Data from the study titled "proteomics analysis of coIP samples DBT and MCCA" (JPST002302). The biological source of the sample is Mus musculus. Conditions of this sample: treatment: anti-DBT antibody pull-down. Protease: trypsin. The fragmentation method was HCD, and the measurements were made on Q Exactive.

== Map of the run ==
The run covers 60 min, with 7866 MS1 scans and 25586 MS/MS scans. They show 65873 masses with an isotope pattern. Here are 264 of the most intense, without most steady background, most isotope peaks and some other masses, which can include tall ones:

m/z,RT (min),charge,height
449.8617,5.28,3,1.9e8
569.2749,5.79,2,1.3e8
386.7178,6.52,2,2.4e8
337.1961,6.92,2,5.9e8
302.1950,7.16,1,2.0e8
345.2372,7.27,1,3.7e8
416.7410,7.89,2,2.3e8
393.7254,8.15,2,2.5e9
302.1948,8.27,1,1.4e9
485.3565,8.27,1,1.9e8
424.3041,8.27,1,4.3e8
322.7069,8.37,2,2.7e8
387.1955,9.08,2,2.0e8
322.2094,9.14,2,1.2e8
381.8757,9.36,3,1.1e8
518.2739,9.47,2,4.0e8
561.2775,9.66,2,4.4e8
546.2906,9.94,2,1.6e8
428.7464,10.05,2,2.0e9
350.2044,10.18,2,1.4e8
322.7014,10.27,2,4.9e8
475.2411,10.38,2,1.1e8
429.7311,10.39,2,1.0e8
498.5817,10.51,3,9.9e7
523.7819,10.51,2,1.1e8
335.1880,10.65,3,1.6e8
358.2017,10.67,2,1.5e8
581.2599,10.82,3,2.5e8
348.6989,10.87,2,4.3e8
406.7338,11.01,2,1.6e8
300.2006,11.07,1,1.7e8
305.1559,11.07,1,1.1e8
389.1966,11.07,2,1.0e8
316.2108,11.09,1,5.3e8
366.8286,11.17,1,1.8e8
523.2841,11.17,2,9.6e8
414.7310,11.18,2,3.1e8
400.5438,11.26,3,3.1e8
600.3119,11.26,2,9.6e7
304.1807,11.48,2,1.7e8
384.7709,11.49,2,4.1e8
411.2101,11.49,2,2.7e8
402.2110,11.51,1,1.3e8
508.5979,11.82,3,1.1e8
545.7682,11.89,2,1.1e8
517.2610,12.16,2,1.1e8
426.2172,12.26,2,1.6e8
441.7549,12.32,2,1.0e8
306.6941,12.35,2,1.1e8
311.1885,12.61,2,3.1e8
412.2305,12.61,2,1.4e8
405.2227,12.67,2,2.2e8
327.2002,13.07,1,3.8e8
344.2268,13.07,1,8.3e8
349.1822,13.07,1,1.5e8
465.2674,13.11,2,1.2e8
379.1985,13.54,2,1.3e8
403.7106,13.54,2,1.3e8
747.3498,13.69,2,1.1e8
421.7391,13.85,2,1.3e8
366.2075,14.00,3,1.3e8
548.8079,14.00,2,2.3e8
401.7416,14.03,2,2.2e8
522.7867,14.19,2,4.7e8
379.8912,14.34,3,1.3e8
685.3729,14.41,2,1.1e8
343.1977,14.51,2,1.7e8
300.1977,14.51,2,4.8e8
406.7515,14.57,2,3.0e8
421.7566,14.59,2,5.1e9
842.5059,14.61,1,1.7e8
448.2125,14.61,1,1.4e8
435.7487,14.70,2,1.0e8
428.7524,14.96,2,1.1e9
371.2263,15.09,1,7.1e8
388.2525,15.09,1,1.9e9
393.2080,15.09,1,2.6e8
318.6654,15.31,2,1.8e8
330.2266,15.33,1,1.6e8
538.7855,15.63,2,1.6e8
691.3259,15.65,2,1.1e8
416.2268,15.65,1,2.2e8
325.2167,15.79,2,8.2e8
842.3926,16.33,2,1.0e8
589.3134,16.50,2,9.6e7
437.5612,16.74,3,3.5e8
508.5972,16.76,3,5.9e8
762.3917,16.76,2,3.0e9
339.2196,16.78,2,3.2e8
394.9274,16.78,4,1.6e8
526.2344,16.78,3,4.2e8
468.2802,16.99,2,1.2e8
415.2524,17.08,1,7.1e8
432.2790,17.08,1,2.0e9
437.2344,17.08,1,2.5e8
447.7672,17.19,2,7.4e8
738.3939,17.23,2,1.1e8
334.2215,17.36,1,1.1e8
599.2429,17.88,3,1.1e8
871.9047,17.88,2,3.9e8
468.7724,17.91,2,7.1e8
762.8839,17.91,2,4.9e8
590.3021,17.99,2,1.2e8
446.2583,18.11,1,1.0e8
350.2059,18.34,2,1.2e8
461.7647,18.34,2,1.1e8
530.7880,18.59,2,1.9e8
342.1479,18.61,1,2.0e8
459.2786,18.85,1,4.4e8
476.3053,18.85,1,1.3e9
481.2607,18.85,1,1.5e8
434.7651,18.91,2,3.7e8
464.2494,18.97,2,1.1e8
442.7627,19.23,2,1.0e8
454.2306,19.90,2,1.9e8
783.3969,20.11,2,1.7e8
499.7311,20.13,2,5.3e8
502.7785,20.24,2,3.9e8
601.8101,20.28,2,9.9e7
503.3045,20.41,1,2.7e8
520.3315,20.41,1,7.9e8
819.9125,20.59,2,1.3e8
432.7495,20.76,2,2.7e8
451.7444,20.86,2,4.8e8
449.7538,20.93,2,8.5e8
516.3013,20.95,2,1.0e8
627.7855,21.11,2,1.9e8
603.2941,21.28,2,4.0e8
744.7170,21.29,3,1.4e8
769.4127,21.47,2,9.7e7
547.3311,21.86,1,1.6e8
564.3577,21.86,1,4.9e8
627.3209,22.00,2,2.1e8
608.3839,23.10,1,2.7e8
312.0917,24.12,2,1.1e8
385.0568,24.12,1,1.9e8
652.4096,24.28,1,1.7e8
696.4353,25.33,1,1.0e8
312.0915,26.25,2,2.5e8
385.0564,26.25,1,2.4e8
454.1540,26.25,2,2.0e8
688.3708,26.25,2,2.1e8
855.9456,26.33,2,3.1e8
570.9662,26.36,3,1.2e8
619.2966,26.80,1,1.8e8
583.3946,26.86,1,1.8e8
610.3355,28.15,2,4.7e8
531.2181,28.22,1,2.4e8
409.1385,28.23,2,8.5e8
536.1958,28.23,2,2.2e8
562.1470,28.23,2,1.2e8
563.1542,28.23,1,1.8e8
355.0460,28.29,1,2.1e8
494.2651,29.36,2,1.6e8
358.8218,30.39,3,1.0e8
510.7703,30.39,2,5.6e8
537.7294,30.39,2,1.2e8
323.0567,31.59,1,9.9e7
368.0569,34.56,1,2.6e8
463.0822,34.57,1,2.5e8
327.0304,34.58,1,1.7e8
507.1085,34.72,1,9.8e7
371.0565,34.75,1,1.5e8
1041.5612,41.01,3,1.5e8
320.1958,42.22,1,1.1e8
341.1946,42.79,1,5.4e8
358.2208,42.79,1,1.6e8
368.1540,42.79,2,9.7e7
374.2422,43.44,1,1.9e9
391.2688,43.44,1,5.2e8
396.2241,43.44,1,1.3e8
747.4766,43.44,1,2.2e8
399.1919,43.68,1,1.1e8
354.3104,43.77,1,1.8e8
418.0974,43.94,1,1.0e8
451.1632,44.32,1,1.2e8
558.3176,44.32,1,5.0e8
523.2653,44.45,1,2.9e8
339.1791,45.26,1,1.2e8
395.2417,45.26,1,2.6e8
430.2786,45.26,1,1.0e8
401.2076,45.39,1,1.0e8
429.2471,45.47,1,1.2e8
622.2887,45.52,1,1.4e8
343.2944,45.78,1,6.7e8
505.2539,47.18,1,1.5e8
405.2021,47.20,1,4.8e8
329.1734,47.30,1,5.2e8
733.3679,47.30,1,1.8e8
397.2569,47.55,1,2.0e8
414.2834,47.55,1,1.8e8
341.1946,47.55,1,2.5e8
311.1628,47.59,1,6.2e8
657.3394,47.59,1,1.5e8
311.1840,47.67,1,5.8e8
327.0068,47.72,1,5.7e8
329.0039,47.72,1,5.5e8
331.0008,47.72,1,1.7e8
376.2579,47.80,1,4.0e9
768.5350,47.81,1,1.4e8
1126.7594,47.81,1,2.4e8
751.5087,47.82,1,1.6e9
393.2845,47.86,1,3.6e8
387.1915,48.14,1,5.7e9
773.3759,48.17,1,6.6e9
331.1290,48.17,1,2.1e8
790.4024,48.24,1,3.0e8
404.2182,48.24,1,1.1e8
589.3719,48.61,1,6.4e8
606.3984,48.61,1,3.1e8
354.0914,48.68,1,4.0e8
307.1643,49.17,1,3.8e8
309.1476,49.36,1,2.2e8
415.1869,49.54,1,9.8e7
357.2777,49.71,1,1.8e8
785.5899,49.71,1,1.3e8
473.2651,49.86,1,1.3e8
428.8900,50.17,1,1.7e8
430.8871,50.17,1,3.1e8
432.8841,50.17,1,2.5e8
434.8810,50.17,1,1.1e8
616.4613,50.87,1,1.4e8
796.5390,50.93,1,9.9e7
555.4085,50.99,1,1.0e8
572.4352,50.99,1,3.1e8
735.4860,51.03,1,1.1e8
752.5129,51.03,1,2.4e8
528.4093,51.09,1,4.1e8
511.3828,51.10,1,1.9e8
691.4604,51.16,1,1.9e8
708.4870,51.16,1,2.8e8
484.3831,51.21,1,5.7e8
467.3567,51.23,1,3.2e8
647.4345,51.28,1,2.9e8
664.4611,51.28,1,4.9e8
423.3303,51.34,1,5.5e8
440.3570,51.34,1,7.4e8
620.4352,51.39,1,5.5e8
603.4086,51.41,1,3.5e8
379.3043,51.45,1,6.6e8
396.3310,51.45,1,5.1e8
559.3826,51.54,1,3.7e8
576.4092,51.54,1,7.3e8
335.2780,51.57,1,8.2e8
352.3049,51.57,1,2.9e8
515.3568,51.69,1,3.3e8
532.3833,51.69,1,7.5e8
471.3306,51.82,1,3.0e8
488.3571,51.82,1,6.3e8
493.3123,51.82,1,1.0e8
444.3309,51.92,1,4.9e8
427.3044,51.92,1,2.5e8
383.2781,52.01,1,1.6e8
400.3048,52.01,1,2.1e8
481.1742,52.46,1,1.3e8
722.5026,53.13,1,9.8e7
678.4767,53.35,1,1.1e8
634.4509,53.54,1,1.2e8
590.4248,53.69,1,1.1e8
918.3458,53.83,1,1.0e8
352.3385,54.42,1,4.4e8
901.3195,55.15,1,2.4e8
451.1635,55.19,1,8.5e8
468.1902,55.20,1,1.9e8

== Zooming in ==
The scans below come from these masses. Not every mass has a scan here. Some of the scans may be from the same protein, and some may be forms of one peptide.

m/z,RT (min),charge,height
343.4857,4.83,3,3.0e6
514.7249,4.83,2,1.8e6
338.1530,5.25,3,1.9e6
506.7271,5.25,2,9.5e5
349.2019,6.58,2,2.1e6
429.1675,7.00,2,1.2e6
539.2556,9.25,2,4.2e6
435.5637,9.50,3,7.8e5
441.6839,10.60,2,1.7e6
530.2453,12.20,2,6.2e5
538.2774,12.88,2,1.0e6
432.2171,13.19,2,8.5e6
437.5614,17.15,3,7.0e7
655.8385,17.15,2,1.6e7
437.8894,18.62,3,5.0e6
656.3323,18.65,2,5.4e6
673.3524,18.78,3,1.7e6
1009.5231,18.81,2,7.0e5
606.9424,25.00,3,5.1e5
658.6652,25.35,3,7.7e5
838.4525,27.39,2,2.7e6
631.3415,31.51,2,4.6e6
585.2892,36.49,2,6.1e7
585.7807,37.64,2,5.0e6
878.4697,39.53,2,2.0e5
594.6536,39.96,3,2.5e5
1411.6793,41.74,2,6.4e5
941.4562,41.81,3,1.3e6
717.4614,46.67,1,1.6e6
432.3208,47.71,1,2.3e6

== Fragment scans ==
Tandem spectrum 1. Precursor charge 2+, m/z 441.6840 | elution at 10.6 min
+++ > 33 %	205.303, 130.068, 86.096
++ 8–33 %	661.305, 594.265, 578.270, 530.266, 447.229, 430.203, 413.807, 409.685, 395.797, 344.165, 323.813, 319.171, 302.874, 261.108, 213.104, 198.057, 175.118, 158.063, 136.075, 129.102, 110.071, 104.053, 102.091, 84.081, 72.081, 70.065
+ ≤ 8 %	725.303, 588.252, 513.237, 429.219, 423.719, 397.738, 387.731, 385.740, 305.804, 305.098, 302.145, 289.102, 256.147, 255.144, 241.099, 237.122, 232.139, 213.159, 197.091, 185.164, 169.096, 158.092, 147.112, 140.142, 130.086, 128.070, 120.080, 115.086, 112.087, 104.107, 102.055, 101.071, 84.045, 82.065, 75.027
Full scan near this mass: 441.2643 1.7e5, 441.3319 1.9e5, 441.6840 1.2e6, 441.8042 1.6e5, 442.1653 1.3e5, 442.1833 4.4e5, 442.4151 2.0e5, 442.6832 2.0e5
First choice: (+26.02)-MM(+15.99)MQSGR (45%); alternatively (+26.02)-MMM(+15.99)QSGR (45%)
Source protein: ADP/ATP translocase 1 (Slc25a4, P48962) (or a close relative)
Marked peaks (first sequence):
mz,ion
175.12,y1
232.14,y2
319.17,y3
447.23,y4
578.27,y5
725.30,y6
158.06,b1
305.10,b2
158.09,y1-NH3
302.15,y3-NH3
429.22,y4-H2O
430.20,y4-NH3
661.31,y6-CH4SO
241.10,b2-CH4SO
130.07,a1
409.69,precursor-CH4SO++
84.05,immonium Q-NH3
101.07,immonium Q
104.05,immonium M
112.09,immonium R-NH3

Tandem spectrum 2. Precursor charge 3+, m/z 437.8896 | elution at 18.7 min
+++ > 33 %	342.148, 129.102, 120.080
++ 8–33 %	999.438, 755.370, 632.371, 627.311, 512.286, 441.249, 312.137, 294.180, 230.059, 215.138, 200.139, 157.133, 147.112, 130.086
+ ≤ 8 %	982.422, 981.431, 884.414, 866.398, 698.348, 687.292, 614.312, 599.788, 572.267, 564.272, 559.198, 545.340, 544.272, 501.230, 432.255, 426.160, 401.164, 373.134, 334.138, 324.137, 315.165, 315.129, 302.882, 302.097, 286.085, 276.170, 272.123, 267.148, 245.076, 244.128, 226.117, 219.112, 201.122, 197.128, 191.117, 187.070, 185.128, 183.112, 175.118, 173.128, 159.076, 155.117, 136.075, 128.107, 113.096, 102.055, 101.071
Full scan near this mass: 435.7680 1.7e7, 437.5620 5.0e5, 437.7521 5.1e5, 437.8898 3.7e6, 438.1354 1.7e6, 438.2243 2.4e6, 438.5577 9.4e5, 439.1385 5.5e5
First choice: IAKDEGAN(+0.98)AFFK (99%)
Source protein: ADP/ATP translocase 1 (Slc25a4, P48962)
Marked peaks:
mz,ion
147.11,y1
294.18,y2
441.25,y3
512.29,y4
627.31,y5
698.35,y6
755.37,y7
884.41,y8
999.44,y9
564.27,y10++
599.79,y11++
185.13,b2
614.31,b6
129.10,y1-H2O
130.09,y1-NH3
276.17,y2-H2O
866.40,y8-H2O
981.43,y9-H2O
501.23,b10-NH3++
157.13,a2
302.10,int. DEG
315.13,int. GAN(+0.98)A
315.17,int. AKD
334.14,int. N(+0.98)AF
373.13,int. DEGA
102.06,immonium E
120.08,immonium F

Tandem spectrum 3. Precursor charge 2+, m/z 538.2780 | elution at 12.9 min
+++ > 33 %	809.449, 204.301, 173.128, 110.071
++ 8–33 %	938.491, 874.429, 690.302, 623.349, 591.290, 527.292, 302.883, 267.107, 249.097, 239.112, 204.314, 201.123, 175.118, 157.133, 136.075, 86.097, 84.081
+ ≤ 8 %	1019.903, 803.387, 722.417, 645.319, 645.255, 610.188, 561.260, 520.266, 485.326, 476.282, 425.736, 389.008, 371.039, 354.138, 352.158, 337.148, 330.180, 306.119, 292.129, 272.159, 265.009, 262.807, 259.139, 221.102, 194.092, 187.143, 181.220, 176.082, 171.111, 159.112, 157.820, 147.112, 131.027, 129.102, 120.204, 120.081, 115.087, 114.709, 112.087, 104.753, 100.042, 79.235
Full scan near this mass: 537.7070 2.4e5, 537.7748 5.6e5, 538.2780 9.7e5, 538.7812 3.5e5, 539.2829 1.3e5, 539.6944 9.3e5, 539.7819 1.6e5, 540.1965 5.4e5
First choice: HQ(+0.98)SVFTVTR (99%)
Source protein: Complement C1q subcomponent subunit C (C1qc, Q02105)
Marked peaks:
mz,ion
175.12,y1
476.28,y4
623.35,y5
722.42,y6
809.45,y7
938.49,y8
267.11,b2
354.14,b3
259.14,y2-NH3
249.10,b2-H2O
292.13,b5-NH3++
239.11,a2
173.13,int. TV-CO
201.12,int. TV
110.07,immonium H
112.09,immonium R-NH3
120.08,immonium F

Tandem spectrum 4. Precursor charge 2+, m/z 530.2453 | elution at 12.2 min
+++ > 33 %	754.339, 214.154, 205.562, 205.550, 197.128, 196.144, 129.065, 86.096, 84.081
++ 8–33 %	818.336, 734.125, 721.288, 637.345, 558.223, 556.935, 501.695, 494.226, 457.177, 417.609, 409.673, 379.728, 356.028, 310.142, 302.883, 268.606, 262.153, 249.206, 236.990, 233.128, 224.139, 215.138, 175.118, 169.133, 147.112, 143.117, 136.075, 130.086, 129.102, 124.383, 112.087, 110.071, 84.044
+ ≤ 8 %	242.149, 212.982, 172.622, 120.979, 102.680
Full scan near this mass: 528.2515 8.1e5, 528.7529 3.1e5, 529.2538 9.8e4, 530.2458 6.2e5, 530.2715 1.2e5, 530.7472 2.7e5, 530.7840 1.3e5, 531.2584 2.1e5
First choice: QIPYTM(+15.99)M(+31.99)K (90%)
Source protein: Solute carrier family 25 member 3 (Slc25a3, Q8VEM8)
Marked peaks:
mz,ion
147.11,y1
310.14,y2
457.18,y3
558.22,y4
721.29,y5
818.34,y6
409.67,y6++
242.15,b2
129.10,y1-H2O
130.09,y1-NH3
494.23,y4-CH4SO
754.34,y6-CH4SO
224.14,b2-H2O
214.15,a2
84.04,immonium Q-NH3
84.08,immonium K-NH3
86.10,immonium L/I
136.08,immonium Y

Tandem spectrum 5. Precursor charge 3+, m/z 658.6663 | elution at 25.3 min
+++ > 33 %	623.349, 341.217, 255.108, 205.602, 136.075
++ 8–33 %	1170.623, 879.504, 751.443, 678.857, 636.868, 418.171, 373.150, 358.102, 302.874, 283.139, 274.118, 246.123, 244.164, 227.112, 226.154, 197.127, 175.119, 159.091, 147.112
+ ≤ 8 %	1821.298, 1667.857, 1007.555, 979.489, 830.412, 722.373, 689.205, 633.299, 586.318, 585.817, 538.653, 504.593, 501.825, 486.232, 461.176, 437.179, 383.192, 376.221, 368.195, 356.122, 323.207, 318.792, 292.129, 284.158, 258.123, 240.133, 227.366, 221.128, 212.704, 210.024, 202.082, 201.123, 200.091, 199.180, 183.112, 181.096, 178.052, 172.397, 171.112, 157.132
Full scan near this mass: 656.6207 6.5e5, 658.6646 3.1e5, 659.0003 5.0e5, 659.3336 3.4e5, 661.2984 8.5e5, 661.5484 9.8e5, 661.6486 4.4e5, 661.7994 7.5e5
First choice: GTSLMQWYQQKPGQPPK (99%)
Source protein: Anti-myosin immunoglobulin light chain variable region (Q9JL80)
Marked peaks:
mz,ion
147.11,y1
244.16,y2
341.22,y3
171.11,y3++
623.35,y6
751.44,y7
376.22,y7++
879.50,y8
1007.56,y9
1170.62,y10
585.82,y10++
678.86,y11++
226.15,y2-H2O
323.21,y3-H2O
183.11,int. SL-H2O
201.12,int. SL
283.14,int. PGQ
292.13,int. YQ
136.08,immonium Y
159.09,immonium W
586.32,y10++ 13C

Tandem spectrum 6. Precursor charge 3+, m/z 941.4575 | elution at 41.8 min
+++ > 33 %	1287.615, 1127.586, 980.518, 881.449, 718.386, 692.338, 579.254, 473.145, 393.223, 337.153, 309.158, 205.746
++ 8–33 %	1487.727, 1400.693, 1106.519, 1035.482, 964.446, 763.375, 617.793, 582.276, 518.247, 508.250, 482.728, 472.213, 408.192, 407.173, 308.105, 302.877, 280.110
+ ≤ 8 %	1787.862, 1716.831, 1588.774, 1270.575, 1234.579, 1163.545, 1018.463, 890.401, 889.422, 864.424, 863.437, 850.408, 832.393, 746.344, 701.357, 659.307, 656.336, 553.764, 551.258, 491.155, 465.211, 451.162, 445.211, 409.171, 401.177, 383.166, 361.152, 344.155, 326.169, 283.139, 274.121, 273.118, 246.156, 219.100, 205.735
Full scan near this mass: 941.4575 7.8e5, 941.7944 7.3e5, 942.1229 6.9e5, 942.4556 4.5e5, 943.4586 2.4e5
First choice: (+26.02)-YFAGNLASGGAAGATSLC(+57.02)FVYPLDFAR (75%)
Source protein: ADP/ATP translocase 1 (Slc25a4, P48962) (or a close relative), if the peptide is right
Marked peaks:
mz,ion
246.16,y2
393.22,y3
508.25,y4
718.39,y6
881.45,y7
980.52,y8
1127.59,y9
1287.62,y10
1400.69,y11
1487.73,y12
1588.77,y13
1716.83,y15
1787.86,y16
337.15,b2
408.19,b3
465.21,b4
579.25,b5
692.34,b6
763.38,b7
850.41,b8
964.45,b10
1035.48,b11
1106.52,b12
1163.55,b13
1234.58,b14
701.36,y6-NH3
863.44,y7-H2O
864.42,y7-NH3
746.34,b7-NH3
832.39,b8-H2O
889.42,b9-H2O
890.40,b9-NH3
1018.46,b11-NH3
309.16,a2
551.26,a5
273.12,int. ASGG
274.12,int. LC(+57.02)
280.11,int. C(+57.02)F-CO
308.11,int. C(+57.02)F
326.17,int. PLD
361.15,int. SLC(+57.02)
407.17,int. C(+57.02)FV

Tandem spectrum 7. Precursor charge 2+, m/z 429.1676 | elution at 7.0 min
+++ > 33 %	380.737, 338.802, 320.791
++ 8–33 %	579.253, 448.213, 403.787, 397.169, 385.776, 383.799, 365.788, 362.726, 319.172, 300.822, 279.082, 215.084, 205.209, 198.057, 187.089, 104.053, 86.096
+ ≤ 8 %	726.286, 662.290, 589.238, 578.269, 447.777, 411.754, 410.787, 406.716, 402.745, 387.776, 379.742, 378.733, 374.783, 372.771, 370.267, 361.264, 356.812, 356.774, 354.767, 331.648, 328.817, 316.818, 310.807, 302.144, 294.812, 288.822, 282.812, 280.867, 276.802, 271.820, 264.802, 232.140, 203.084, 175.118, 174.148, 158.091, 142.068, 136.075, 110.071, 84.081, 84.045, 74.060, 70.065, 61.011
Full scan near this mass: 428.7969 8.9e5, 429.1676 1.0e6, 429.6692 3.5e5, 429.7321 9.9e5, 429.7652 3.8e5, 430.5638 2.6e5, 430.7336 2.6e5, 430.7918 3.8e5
First choice: MM(+15.99)MQ(+0.98)SGR (75%); alternatively M(+15.99)MMQ(+0.98)SGR (15%)
Source protein: ADP/ATP translocase 1 (Slc25a4, P48962) (or a close relative)
Marked peaks (first sequence):
mz,ion
175.12,y1
232.14,y2
319.17,y3
448.21,y4
579.25,y5
726.29,y6
279.08,b2
158.09,y1-NH3
302.14,y3-NH3
662.29,y6-CH4SO
215.08,b2-CH4SO
397.17,precursor-CH4SO++
104.05,immonium M

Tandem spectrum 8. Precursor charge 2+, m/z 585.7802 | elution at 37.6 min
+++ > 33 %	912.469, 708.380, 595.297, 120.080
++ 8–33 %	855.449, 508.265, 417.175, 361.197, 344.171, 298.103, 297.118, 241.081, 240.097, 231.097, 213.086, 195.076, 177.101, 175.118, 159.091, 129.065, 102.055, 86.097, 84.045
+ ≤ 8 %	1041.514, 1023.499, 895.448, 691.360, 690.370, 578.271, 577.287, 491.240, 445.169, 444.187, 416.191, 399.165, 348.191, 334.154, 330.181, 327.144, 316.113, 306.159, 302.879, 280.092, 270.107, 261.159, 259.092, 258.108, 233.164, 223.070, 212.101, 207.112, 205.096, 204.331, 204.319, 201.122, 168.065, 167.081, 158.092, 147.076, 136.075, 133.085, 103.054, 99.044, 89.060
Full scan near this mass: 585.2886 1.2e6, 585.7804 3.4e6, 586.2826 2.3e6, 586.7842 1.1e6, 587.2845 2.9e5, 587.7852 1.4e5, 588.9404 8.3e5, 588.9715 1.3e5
First choice: EQ(+0.98)GFLSFWR (98%)
Source protein: ADP/ATP translocase 1 (Slc25a4, P48962)
Marked peaks:
mz,ion
175.12,y1
361.20,y2
508.27,y3
595.30,y4
708.38,y5
855.45,y6
912.47,y7
1041.51,y8
259.09,b2
316.11,b3
158.09,y1-NH3
344.17,y2-NH3
491.24,y3-NH3
577.29,y4-H2O
578.27,y4-NH3
690.37,y5-H2O
691.36,y5-NH3
895.45,y7-NH3
1023.50,y8-H2O
241.08,b2-H2O
298.10,b3-H2O
445.17,b4-H2O
102.06,a1
231.10,a2
177.10,int. GF-CO
201.12,int. LS
205.10,int. GF
233.16,int. FL-CO
261.16,int. FL
306.16,int. FW-CO
330.18,int. FLS-H2O
334.15,int. FW
348.19,int. FLS
84.05,immonium E-H2O
86.10,immonium L/I
120.08,immonium F
159.09,immonium W

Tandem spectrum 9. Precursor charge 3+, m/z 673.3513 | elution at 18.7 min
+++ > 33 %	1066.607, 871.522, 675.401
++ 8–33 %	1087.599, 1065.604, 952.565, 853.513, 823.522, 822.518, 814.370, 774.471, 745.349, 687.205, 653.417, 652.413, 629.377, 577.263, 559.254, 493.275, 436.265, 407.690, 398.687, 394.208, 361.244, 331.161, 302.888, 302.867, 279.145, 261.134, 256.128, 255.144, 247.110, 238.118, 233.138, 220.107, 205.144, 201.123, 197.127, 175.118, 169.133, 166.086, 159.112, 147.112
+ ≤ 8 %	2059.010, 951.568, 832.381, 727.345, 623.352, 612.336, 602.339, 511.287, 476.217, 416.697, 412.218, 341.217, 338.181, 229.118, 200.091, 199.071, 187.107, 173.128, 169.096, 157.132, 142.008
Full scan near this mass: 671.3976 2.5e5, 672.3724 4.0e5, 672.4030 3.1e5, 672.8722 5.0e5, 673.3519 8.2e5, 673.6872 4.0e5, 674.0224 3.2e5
First choice: VM(+15.99)TQTPASVSEPVGGTVTIK (99%)
Marked peaks:
mz,ion
147.11,y1
361.24,y3
675.40,y7
774.47,y8
871.52,y9
436.27,y9++
1087.60,y11
247.11,b2
476.22,b4
577.26,b5
745.35,b7
832.38,b8
853.51,y9-H2O
412.22,b4-CH4SO
559.25,b5-H2O
727.35,b7-H2O
814.37,b8-H2O
159.11,int. SV-CO
169.10,int. PA
169.13,int. PV-CO
173.13,int. TV-CO
187.11,int. SV
197.13,int. PV
201.12,int. TV
238.12,int. PAS-H2O
256.13,int. PAS
331.16,int. TQT
511.29,int. PVGGTV

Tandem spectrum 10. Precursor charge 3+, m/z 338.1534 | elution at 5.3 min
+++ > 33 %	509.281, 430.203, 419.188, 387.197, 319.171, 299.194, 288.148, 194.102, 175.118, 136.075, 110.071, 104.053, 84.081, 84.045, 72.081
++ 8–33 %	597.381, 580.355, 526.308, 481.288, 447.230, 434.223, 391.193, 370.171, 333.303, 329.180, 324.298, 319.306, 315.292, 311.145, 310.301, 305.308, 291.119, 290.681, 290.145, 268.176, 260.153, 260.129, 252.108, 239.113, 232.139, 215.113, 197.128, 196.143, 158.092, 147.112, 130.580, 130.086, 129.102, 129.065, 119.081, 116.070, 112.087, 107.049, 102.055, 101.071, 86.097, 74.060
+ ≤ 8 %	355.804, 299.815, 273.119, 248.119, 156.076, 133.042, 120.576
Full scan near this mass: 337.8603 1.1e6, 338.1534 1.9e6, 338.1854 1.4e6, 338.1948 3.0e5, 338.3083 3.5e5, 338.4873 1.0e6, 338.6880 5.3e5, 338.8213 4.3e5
First choice: RMMM(+15.99)QSGR (95%)
Source protein: ADP/ATP translocase 1 (Slc25a4, P48962) (or a close relative)
Marked peaks:
mz,ion
175.12,y1
232.14,y2
319.17,y3
447.23,y4
288.15,b2
419.19,b3
158.09,y1-NH3
215.11,y2-NH3
430.20,y4-NH3
260.15,a2
391.19,a3
273.12,int. QSG
84.05,immonium Q-NH3
101.07,immonium Q
104.05,immonium M
112.09,immonium R-NH3

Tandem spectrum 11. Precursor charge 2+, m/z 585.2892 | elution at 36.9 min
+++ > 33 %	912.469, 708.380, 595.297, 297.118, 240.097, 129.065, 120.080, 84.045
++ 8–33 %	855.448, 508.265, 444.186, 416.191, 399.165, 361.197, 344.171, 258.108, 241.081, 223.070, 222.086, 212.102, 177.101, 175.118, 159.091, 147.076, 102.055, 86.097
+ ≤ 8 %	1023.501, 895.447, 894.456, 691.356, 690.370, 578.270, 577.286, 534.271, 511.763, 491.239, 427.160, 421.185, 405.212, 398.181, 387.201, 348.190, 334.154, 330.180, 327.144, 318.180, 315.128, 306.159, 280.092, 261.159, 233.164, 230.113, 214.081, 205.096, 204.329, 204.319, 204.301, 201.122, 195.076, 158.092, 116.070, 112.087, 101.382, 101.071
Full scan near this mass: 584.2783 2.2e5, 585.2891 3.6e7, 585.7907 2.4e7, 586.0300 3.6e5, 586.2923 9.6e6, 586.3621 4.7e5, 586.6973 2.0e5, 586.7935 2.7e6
Compared with scan 8, this peptide measures about 0.98 Da lighter. The peaks in common include scan 8's y1, y2, y3, y4, y5, y6 and y7. Shifted by that mass: scan 8's b2 to 258.11, b3 to 315.13.
First choice: EQGFLSFWR (99%)
Source protein: ADP/ATP translocase 1 (Slc25a4, P48962)
Marked peaks:
mz,ion
175.12,y1
361.20,y2
508.27,y3
595.30,y4
708.38,y5
855.45,y6
912.47,y7
258.11,b2
315.13,b3
158.09,y1-NH3
344.17,y2-NH3
491.24,y3-NH3
577.29,y4-H2O
578.27,y4-NH3
690.37,y5-H2O
691.36,y5-NH3
894.46,y7-H2O
895.45,y7-NH3
1023.50,y8-NH3
511.76,y8-H2O++
240.10,b2-H2O
241.08,b2-NH3
297.12,b3-H2O
444.19,b4-H2O
102.06,a1
230.11,a2
177.10,int. GF-CO
201.12,int. LS
205.10,int. GF
233.16,int. FL-CO
261.16,int. FL
306.16,int. FW-CO
318.18,int. GFL
330.18,int. FLS-H2O
334.15,int. FW
348.19,int. FLS
405.21,int. GFLS
421.19,int. SFW
534.27,int. LSFW
84.05,immonium E-H2O
86.10,immonium L/I
101.07,immonium Q
112.09,immonium R-NH3
120.08,immonium F
159.09,immonium W

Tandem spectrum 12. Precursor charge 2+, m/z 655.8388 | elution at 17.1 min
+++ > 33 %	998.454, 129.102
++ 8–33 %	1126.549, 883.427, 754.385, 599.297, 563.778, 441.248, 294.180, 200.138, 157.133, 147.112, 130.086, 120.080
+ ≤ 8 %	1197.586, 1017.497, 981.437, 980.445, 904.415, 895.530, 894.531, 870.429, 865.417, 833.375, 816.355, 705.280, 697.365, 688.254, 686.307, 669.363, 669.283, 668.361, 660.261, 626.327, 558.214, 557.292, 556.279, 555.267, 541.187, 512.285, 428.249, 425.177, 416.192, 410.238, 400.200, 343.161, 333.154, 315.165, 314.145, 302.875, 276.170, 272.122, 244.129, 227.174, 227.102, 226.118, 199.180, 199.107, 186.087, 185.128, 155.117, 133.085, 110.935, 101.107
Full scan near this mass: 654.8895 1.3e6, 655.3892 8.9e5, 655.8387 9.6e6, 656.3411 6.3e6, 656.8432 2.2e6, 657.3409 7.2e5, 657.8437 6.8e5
Compared with scan 2, this peptide measures about 0.98 Da lighter. Shared peaks include that scan's b2, y1, y2, y3 and y4. Shifted by that mass: scan 2's y5 to 626.33, y6 to 697.37, y7 to 754.39, y8 to 883.43, y9 to 998.45.
First choice: IAKDEGANAFFK (99%)
Source protein: ADP/ATP translocase 1 (Slc25a4, P48962)
Marked peaks:
mz,ion
147.11,y1
294.18,y2
441.25,y3
512.29,y4
626.33,y5
697.37,y6
754.39,y7
883.43,y8
998.45,y9
1126.55,y10
563.78,y10++
1197.59,y11
599.30,y11++
185.13,b2
428.25,b4
557.29,b5
400.20,b8++
870.43,b9
1017.50,b10
129.10,y1-H2O
130.09,y1-NH3
276.17,y2-H2O
865.42,y8-H2O
980.45,y9-H2O
981.44,y9-NH3
555.27,y10-NH3++
410.24,b4-H2O
157.13,a2
186.09,int. AN
200.14,int. AK
244.13,int. KD
314.15,int. GANA
315.17,int. AKD
333.15,int. NAF
101.11,immonium K
120.08,immonium F

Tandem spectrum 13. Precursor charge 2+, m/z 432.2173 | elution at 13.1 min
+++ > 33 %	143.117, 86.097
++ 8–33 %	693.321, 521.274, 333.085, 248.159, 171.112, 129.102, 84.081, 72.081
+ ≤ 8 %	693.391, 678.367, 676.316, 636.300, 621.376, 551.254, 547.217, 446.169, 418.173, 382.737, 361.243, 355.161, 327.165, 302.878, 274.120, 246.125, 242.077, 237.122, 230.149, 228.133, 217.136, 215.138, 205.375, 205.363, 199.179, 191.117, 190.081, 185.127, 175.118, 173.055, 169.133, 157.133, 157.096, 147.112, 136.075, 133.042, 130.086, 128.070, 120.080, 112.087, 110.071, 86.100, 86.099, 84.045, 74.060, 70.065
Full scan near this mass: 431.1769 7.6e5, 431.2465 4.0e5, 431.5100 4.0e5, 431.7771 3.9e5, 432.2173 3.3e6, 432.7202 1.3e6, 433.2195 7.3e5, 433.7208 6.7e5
First choice: GLGDC(+57.02)LTK (99%)
Source protein: ADP/ATP translocase 1 (Slc25a4, P48962)
Marked peaks:
mz,ion
147.11,y1
248.16,y2
361.24,y3
521.27,y4
636.30,y5
693.32,y6
171.11,b2
228.13,b3
129.10,y1-H2O
130.09,y1-NH3
230.15,y2-H2O
143.12,a2
173.06,int. GD
215.14,int. LT
246.13,int. C(+57.02)L-CO
274.12,int. C(+57.02)L
333.09,int. GDC(+57.02)
446.17,int. LGDC(+57.02)
74.06,immonium T
84.08,immonium K-NH3
86.10,immonium L/I
133.04,immonium C(cam)

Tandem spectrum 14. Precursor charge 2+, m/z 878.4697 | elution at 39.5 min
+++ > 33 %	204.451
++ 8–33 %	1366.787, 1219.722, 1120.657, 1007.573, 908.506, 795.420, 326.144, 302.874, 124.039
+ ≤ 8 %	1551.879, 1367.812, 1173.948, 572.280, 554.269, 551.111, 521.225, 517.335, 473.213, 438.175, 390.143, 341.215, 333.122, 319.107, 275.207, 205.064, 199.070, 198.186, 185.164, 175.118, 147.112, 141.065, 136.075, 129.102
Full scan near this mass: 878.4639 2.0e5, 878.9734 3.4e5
First choice: GM(+15.99)GGAFVLVLYDEIKK (99%)
Source protein: ADP/ATP translocase 1 (Slc25a4, P48962) (or a close relative)
Marked peaks:
mz,ion
147.11,y1
275.21,y2
517.34,y4
795.42,y6
908.51,y7
1007.57,y8
1120.66,y9
1219.72,y10
1366.79,y11
1551.88,y14
205.06,b2
319.11,b4
390.14,b5
129.10,y1-H2O
141.07,b2-CH4SO
326.14,b5-CH4SO
473.21,b6-CH4SO
572.28,b7-CH4SO
333.12,int. M(+15.99)GGA
521.23,int. LYDE
136.08,immonium Y

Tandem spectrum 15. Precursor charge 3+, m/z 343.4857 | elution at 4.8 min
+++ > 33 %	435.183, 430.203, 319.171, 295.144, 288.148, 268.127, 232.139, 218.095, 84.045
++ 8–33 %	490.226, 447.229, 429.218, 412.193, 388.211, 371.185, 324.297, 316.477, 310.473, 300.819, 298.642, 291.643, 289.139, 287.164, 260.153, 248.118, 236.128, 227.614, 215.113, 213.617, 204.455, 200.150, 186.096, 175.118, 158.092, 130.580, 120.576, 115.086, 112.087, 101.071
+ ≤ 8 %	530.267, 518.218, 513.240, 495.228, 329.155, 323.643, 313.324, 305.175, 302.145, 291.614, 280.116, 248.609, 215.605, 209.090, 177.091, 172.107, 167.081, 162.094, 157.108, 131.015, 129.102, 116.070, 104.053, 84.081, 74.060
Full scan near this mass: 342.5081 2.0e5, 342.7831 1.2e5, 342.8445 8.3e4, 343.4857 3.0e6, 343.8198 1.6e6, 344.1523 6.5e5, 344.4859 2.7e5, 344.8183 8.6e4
Compared with scan 10, this peptide measures about 16.00 Da heavier. Shared peaks include that scan's b2, y1, y2, y3 and y4. Shifted by that mass: scan 10's b3 to 435.18.
First choice: RMM(+15.99)M(+15.99)QSGR (90%); alternatively RM(+15.99)MM(+15.99)QSGR (5%)
Source protein: ADP/ATP translocase 1 (Slc25a4, P48962) (or a close relative)
Marked peaks (first sequence):
mz,ion
175.12,y1
232.14,y2
319.17,y3
447.23,y4
288.15,b2
435.18,b3
218.10,b3++
291.61,b4++
157.11,y1-H2O
158.09,y1-NH3
215.11,y2-NH3
302.15,y3-NH3
429.22,y4-H2O
430.20,y4-NH3
215.61,y4-NH3++
530.27,y5-CH4SO
371.19,b3-CH4SO
209.09,b3-H2O++
518.22,b4-CH4SO
260.15,a2
84.05,immonium Q-NH3
101.07,immonium Q
104.05,immonium M
112.09,immonium R-NH3

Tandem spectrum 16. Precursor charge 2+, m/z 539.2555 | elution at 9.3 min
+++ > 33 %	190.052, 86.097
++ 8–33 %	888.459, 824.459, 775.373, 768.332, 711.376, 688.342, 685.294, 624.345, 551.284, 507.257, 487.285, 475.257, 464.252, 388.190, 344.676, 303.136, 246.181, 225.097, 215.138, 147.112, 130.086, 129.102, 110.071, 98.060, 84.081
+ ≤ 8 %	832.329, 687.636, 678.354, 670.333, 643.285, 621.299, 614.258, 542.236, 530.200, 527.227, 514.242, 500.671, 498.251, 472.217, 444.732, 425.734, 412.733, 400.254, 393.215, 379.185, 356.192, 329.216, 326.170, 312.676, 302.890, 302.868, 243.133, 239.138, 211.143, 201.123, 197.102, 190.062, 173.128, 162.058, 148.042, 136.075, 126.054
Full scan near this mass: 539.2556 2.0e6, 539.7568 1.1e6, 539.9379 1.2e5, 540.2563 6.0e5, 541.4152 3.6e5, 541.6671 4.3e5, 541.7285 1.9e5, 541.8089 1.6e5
First choice: (+42.01)-M(+15.99)LSHSAM(+15.99)VK (99%)
Source protein: Myozenin-2 (Myoz2, Q9JJW5)
Marked peaks:
mz,ion
147.11,y1
246.18,y2
393.22,y3
464.25,y4
551.28,y5
688.34,y6
344.68,y6++
775.37,y7
388.19,y7++
888.46,y8
444.73,y8++
190.05,b1
303.14,b2
527.23,b4
614.26,b5
685.29,b6
832.33,b7
129.10,y1-H2O
130.09,y1-NH3
329.22,y3-CH4SO
400.25,y4-CH4SO
487.29,y5-CH4SO
624.35,y6-CH4SO
670.33,y6-H2O
312.68,y6-CH4SO++
711.38,y7-CH4SO
356.19,y7-CH4SO++
379.19,y7-H2O++
824.46,y8-CH4SO
412.73,y8-CH4SO++
239.14,b2-CH4SO
326.17,b3-CH4SO
621.30,b6-CH4SO
768.33,b7-CH4SO
162.06,a1
507.26,precursor-CH4SO++
173.13,int. LS-CO
197.10,int. SH-CO
201.12,int. LS
225.10,int. SH
84.08,immonium K-NH3
86.10,immonium L/I
110.07,immonium H

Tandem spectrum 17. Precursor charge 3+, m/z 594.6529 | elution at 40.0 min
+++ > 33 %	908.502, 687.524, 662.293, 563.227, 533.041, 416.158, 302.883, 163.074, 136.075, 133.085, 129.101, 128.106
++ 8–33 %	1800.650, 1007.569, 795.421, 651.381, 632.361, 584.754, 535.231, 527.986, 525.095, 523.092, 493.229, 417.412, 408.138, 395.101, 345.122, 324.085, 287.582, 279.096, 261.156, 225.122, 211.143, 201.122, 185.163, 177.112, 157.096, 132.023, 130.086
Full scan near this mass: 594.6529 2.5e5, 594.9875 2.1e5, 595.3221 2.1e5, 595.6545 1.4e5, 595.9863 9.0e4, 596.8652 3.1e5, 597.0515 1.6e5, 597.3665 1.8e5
Relative to scan 14, this peptide measures about 26.01 Da heavier. The peaks in common include scan 14's y6, y7 and y8. Moved by the same mass: scan 14's b4 to 345.12, b5 to 416.16.
First choice: (+42.01)-GMGGAFVLVLYDEIKK (90%)
Source protein: ADP/ATP translocase 1 (Slc25a4, P48962) (or a close relative)
Marked peaks:
mz,ion
632.36,y5
795.42,y6
908.50,y7
1007.57,y8
345.12,b4
416.16,b5
563.23,b6
662.29,b7
129.10,y1-H2O
130.09,y1-NH3
535.23,a6
408.14,int. YDE
136.08,immonium Y

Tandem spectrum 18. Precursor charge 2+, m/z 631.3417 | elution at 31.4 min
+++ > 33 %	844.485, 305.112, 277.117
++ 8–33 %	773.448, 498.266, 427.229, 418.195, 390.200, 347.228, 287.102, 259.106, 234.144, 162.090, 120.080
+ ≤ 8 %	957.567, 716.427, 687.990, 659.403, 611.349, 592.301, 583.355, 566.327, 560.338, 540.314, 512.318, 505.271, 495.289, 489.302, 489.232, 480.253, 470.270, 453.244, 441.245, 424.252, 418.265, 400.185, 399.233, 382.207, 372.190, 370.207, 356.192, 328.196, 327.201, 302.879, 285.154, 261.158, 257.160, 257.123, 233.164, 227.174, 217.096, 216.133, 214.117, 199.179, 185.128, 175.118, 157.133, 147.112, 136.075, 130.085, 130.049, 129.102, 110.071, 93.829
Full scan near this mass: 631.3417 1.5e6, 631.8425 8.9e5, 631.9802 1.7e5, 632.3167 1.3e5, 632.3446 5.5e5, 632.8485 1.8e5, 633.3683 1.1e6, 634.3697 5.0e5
First choice: (+42.01)-DFLAGGVAAAISK (75%)
Source protein: ADP/ATP translocase 2 (Slc25a5, P51881), if the peptide is right
Marked peaks:
mz,ion
147.11,y1
234.14,y2
347.23,y3
418.27,y4
489.30,y5
560.34,y6
659.40,y7
716.43,y8
773.45,y9
844.49,y10
957.57,y11
305.11,b2
418.20,b3
489.23,b4
129.10,y1-H2O
130.09,y1-NH3
216.13,y2-H2O
287.10,b2-H2O
400.19,b3-H2O
130.05,a1
277.12,a2
390.20,a3
157.13,int. LA-CO
185.13,int. LA
214.12,int. GGV
233.16,int. FL-CO
261.16,int. FL
285.15,int. AGGV
327.20,int. AAAI
120.08,immonium F

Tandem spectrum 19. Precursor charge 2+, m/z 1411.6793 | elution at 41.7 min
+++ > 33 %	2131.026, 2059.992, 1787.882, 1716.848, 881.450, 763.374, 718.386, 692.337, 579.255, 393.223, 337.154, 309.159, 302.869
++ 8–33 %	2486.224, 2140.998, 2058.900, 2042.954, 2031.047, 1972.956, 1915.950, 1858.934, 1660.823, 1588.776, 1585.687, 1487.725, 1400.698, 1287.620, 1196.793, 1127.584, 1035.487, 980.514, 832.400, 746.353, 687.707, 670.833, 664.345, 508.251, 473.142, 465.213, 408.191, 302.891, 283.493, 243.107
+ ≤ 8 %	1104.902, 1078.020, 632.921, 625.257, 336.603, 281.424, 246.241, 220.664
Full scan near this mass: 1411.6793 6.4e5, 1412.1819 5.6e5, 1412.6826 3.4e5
First choice: (+26.02)-YFAGNLASGGAAGATSLC(+57.02)FVYPLDFAR (90%)
Source protein: ADP/ATP translocase 1 (Slc25a4, P48962) (or a close relative)
Marked peaks:
mz,ion
393.22,y3
508.25,y4
718.39,y6
881.45,y7
980.51,y8
1127.58,y9
1287.62,y10
1400.70,y11
1487.73,y12
1588.78,y13
1716.85,y15
1787.88,y16
1858.93,y17
1915.95,y18
1972.96,y19
2059.99,y20
2131.03,y21
2486.22,y25
337.15,b2
408.19,b3
465.21,b4
579.26,b5
692.34,b6
763.37,b7
1035.49,b11
2042.95,y20-NH3
746.35,b7-NH3
832.40,b8-H2O
309.16,a2
664.35,a6
243.11,int. AGN

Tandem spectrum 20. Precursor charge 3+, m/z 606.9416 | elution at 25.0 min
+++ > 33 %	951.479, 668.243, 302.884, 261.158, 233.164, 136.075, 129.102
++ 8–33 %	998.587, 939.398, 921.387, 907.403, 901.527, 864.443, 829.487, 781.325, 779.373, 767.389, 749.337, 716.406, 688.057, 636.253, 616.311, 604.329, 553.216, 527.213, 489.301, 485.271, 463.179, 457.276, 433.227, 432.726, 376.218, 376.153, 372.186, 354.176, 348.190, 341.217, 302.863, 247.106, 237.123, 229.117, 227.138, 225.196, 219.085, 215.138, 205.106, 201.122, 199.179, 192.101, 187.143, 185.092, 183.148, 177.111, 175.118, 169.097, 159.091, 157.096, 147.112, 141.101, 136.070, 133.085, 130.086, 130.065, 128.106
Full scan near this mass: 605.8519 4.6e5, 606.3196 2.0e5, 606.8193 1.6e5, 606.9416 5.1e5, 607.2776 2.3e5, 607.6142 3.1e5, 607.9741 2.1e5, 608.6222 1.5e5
First choice: KGADIMYTGTLDC(+57.02)W(+31.99)R (90%)
Source protein: ADP/ATP translocase 1 (Slc25a4, P48962)
Marked peaks:
mz,ion
175.12,y1
553.22,y3
668.24,y4
781.33,y5
939.40,y7
372.19,b4
485.27,b5
616.31,b6
779.37,b7
921.39,y7-H2O
169.10,b2-NH3
354.18,b4-H2O
457.28,a5
136.08,immonium Y
159.09,immonium W

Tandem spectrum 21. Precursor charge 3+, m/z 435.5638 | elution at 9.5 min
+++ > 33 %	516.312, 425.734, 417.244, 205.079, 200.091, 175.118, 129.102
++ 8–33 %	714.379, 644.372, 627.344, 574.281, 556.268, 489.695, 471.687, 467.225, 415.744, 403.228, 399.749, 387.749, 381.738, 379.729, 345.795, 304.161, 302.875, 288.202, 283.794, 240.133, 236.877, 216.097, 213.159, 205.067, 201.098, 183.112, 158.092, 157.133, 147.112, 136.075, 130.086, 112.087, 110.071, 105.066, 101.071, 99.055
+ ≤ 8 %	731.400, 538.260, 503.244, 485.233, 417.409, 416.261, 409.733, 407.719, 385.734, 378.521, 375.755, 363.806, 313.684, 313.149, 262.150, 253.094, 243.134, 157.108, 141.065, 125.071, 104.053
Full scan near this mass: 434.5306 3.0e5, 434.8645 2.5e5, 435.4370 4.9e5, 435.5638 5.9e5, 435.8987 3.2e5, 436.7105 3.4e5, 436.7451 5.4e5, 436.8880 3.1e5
First choice: EKGSTASQVLQ(+0.98)R (99%)
Source protein: Solute carrier family 25 member 3 (Slc25a3, Q8VEM8)
Marked peaks:
mz,ion
175.12,y1
304.16,y2
417.24,y3
516.31,y4
644.37,y5
731.40,y6
503.24,b5
574.28,b6
157.11,y1-H2O
158.09,y1-NH3
627.34,y5-NH3
714.38,y6-NH3
240.13,b2-H2O
485.23,b5-H2O
556.27,b6-H2O
101.07,immonium Q
112.09,immonium R-NH3

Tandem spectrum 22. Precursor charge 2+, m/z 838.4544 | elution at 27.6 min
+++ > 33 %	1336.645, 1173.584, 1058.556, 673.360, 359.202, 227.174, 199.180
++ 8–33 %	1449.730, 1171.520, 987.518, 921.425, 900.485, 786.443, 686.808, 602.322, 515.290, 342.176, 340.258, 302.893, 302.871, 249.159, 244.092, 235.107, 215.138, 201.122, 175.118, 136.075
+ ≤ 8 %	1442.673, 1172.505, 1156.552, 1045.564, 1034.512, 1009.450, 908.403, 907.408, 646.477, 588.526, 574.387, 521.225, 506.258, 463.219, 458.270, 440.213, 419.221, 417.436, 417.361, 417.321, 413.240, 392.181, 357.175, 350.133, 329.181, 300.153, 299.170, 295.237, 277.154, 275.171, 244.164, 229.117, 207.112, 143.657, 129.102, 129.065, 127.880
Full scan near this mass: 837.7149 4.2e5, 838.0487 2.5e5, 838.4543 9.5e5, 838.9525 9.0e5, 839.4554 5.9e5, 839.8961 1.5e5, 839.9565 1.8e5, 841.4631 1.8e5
First choice: LLIYAASNVESGVP(+15.99)AR (75%)
Source protein: Anti-myosin immunoglobulin light chain variable region (Q9JL80), if the peptide is right
Marked peaks:
mz,ion
175.12,y1
359.20,y3
458.27,y4
515.29,y5
602.32,y6
1173.58,y12
1336.65,y13
1449.73,y14
227.17,b2
340.26,b3
342.18,y3-NH3
1156.55,y12-NH3
199.18,a2
201.12,int. VE-CO
207.11,int. YA-CO
229.12,int. VE
235.11,int. YA
249.16,int. IY-CO
277.15,int. IY
357.18,int. SGVP(+15.99)
136.08,immonium Y

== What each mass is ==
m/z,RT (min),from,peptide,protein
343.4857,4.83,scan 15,RMM(+15.99)M(+15.99)QSGR (site uncertain),Slc25a4 (or a close relative)
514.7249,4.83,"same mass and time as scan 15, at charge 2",RMM(+15.99)M(+15.99)QSGR (site uncertain),Slc25a4 (or a close relative)
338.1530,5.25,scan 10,RMMM(+15.99)QSGR,Slc25a4 (or a close relative)
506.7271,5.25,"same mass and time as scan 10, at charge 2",RMMM(+15.99)QSGR,Slc25a4 (or a close relative)
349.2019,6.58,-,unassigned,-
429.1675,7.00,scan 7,MM(+15.99)MQ(+0.98)SGR (site uncertain),Slc25a4 (or a close relative)
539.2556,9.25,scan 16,(+42.01)-M(+15.99)LSHSAM(+15.99)VK,Myoz2
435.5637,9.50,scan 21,EKGSTASQVLQ(+0.98)R,Slc25a3
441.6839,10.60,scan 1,(+26.02)-MM(+15.99)MQSGR (site uncertain),Slc25a4 (or a close relative)
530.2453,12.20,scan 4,QIPYTM(+15.99)M(+31.99)K,Slc25a3
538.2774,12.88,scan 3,HQ(+0.98)SVFTVTR,C1qc
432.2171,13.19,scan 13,GLGDC(+57.02)LTK,Slc25a4
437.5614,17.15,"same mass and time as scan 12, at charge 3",IAKDEGANAFFK,Slc25a4
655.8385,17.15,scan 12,IAKDEGANAFFK,Slc25a4
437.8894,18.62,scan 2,IAKDEGAN(+0.98)AFFK,Slc25a4
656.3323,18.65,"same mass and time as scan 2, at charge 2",IAKDEGAN(+0.98)AFFK,Slc25a4
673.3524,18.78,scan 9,VM(+15.99)TQTPASVSEPVGGTVTIK,-
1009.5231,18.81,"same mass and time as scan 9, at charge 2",VM(+15.99)TQTPASVSEPVGGTVTIK,-
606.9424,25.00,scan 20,KGADIMYTGTLDC(+57.02)W(+31.99)R,Slc25a4
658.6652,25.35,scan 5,GTSLMQWYQQKPGQPPK,Anti-myosin immunoglobulin light chain variable region (Q9JL80)
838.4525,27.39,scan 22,LLIYAASNVESGVP(+15.99)AR (uncertain),"Anti-myosin immunoglobulin light chain variable region (Q9JL80), if the peptide is right"
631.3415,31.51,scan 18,(+42.01)-DFLAGGVAAAISK (uncertain),"Slc25a5, if the peptide is right"
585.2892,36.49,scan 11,EQGFLSFWR,Slc25a4
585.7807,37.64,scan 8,EQ(+0.98)GFLSFWR,Slc25a4
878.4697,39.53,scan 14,GM(+15.99)GGAFVLVLYDEIKK,Slc25a4 (or a close relative)
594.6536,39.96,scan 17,(+42.01)-GMGGAFVLVLYDEIKK,Slc25a4 (or a close relative)
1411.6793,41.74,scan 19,(+26.02)-YFAGNLASGGAAGATSLC(+57.02)FVYPLDFAR,Slc25a4 (or a close relative)
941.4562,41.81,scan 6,(+26.02)-YFAGNLASGGAAGATSLC(+57.02)FVYPLDFAR (uncertain),"Slc25a4 (or a close relative), if the peptide is right"
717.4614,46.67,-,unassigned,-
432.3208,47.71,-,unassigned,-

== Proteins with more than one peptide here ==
- Scans 1, 2, 7, 8, 10, 11, 12, 13, 14, 15, 17, 19 and 20: 8 peptides of ADP/ATP translocase 1 (Slc25a4, P48962). These scans cover residues 64-72, 112-138, 156-163, 237-259, 261-272 and 281-296 of its 298 residues. 4 of the peptides could also come from a close relative. Scan 6 may belong here too.
- Scans 4 and 21: 2 peptides of Solute carrier family 25 member 3 (Slc25a3, Q8VEM8). These scans cover residues 222-229 and 289-300 of its 357 residues.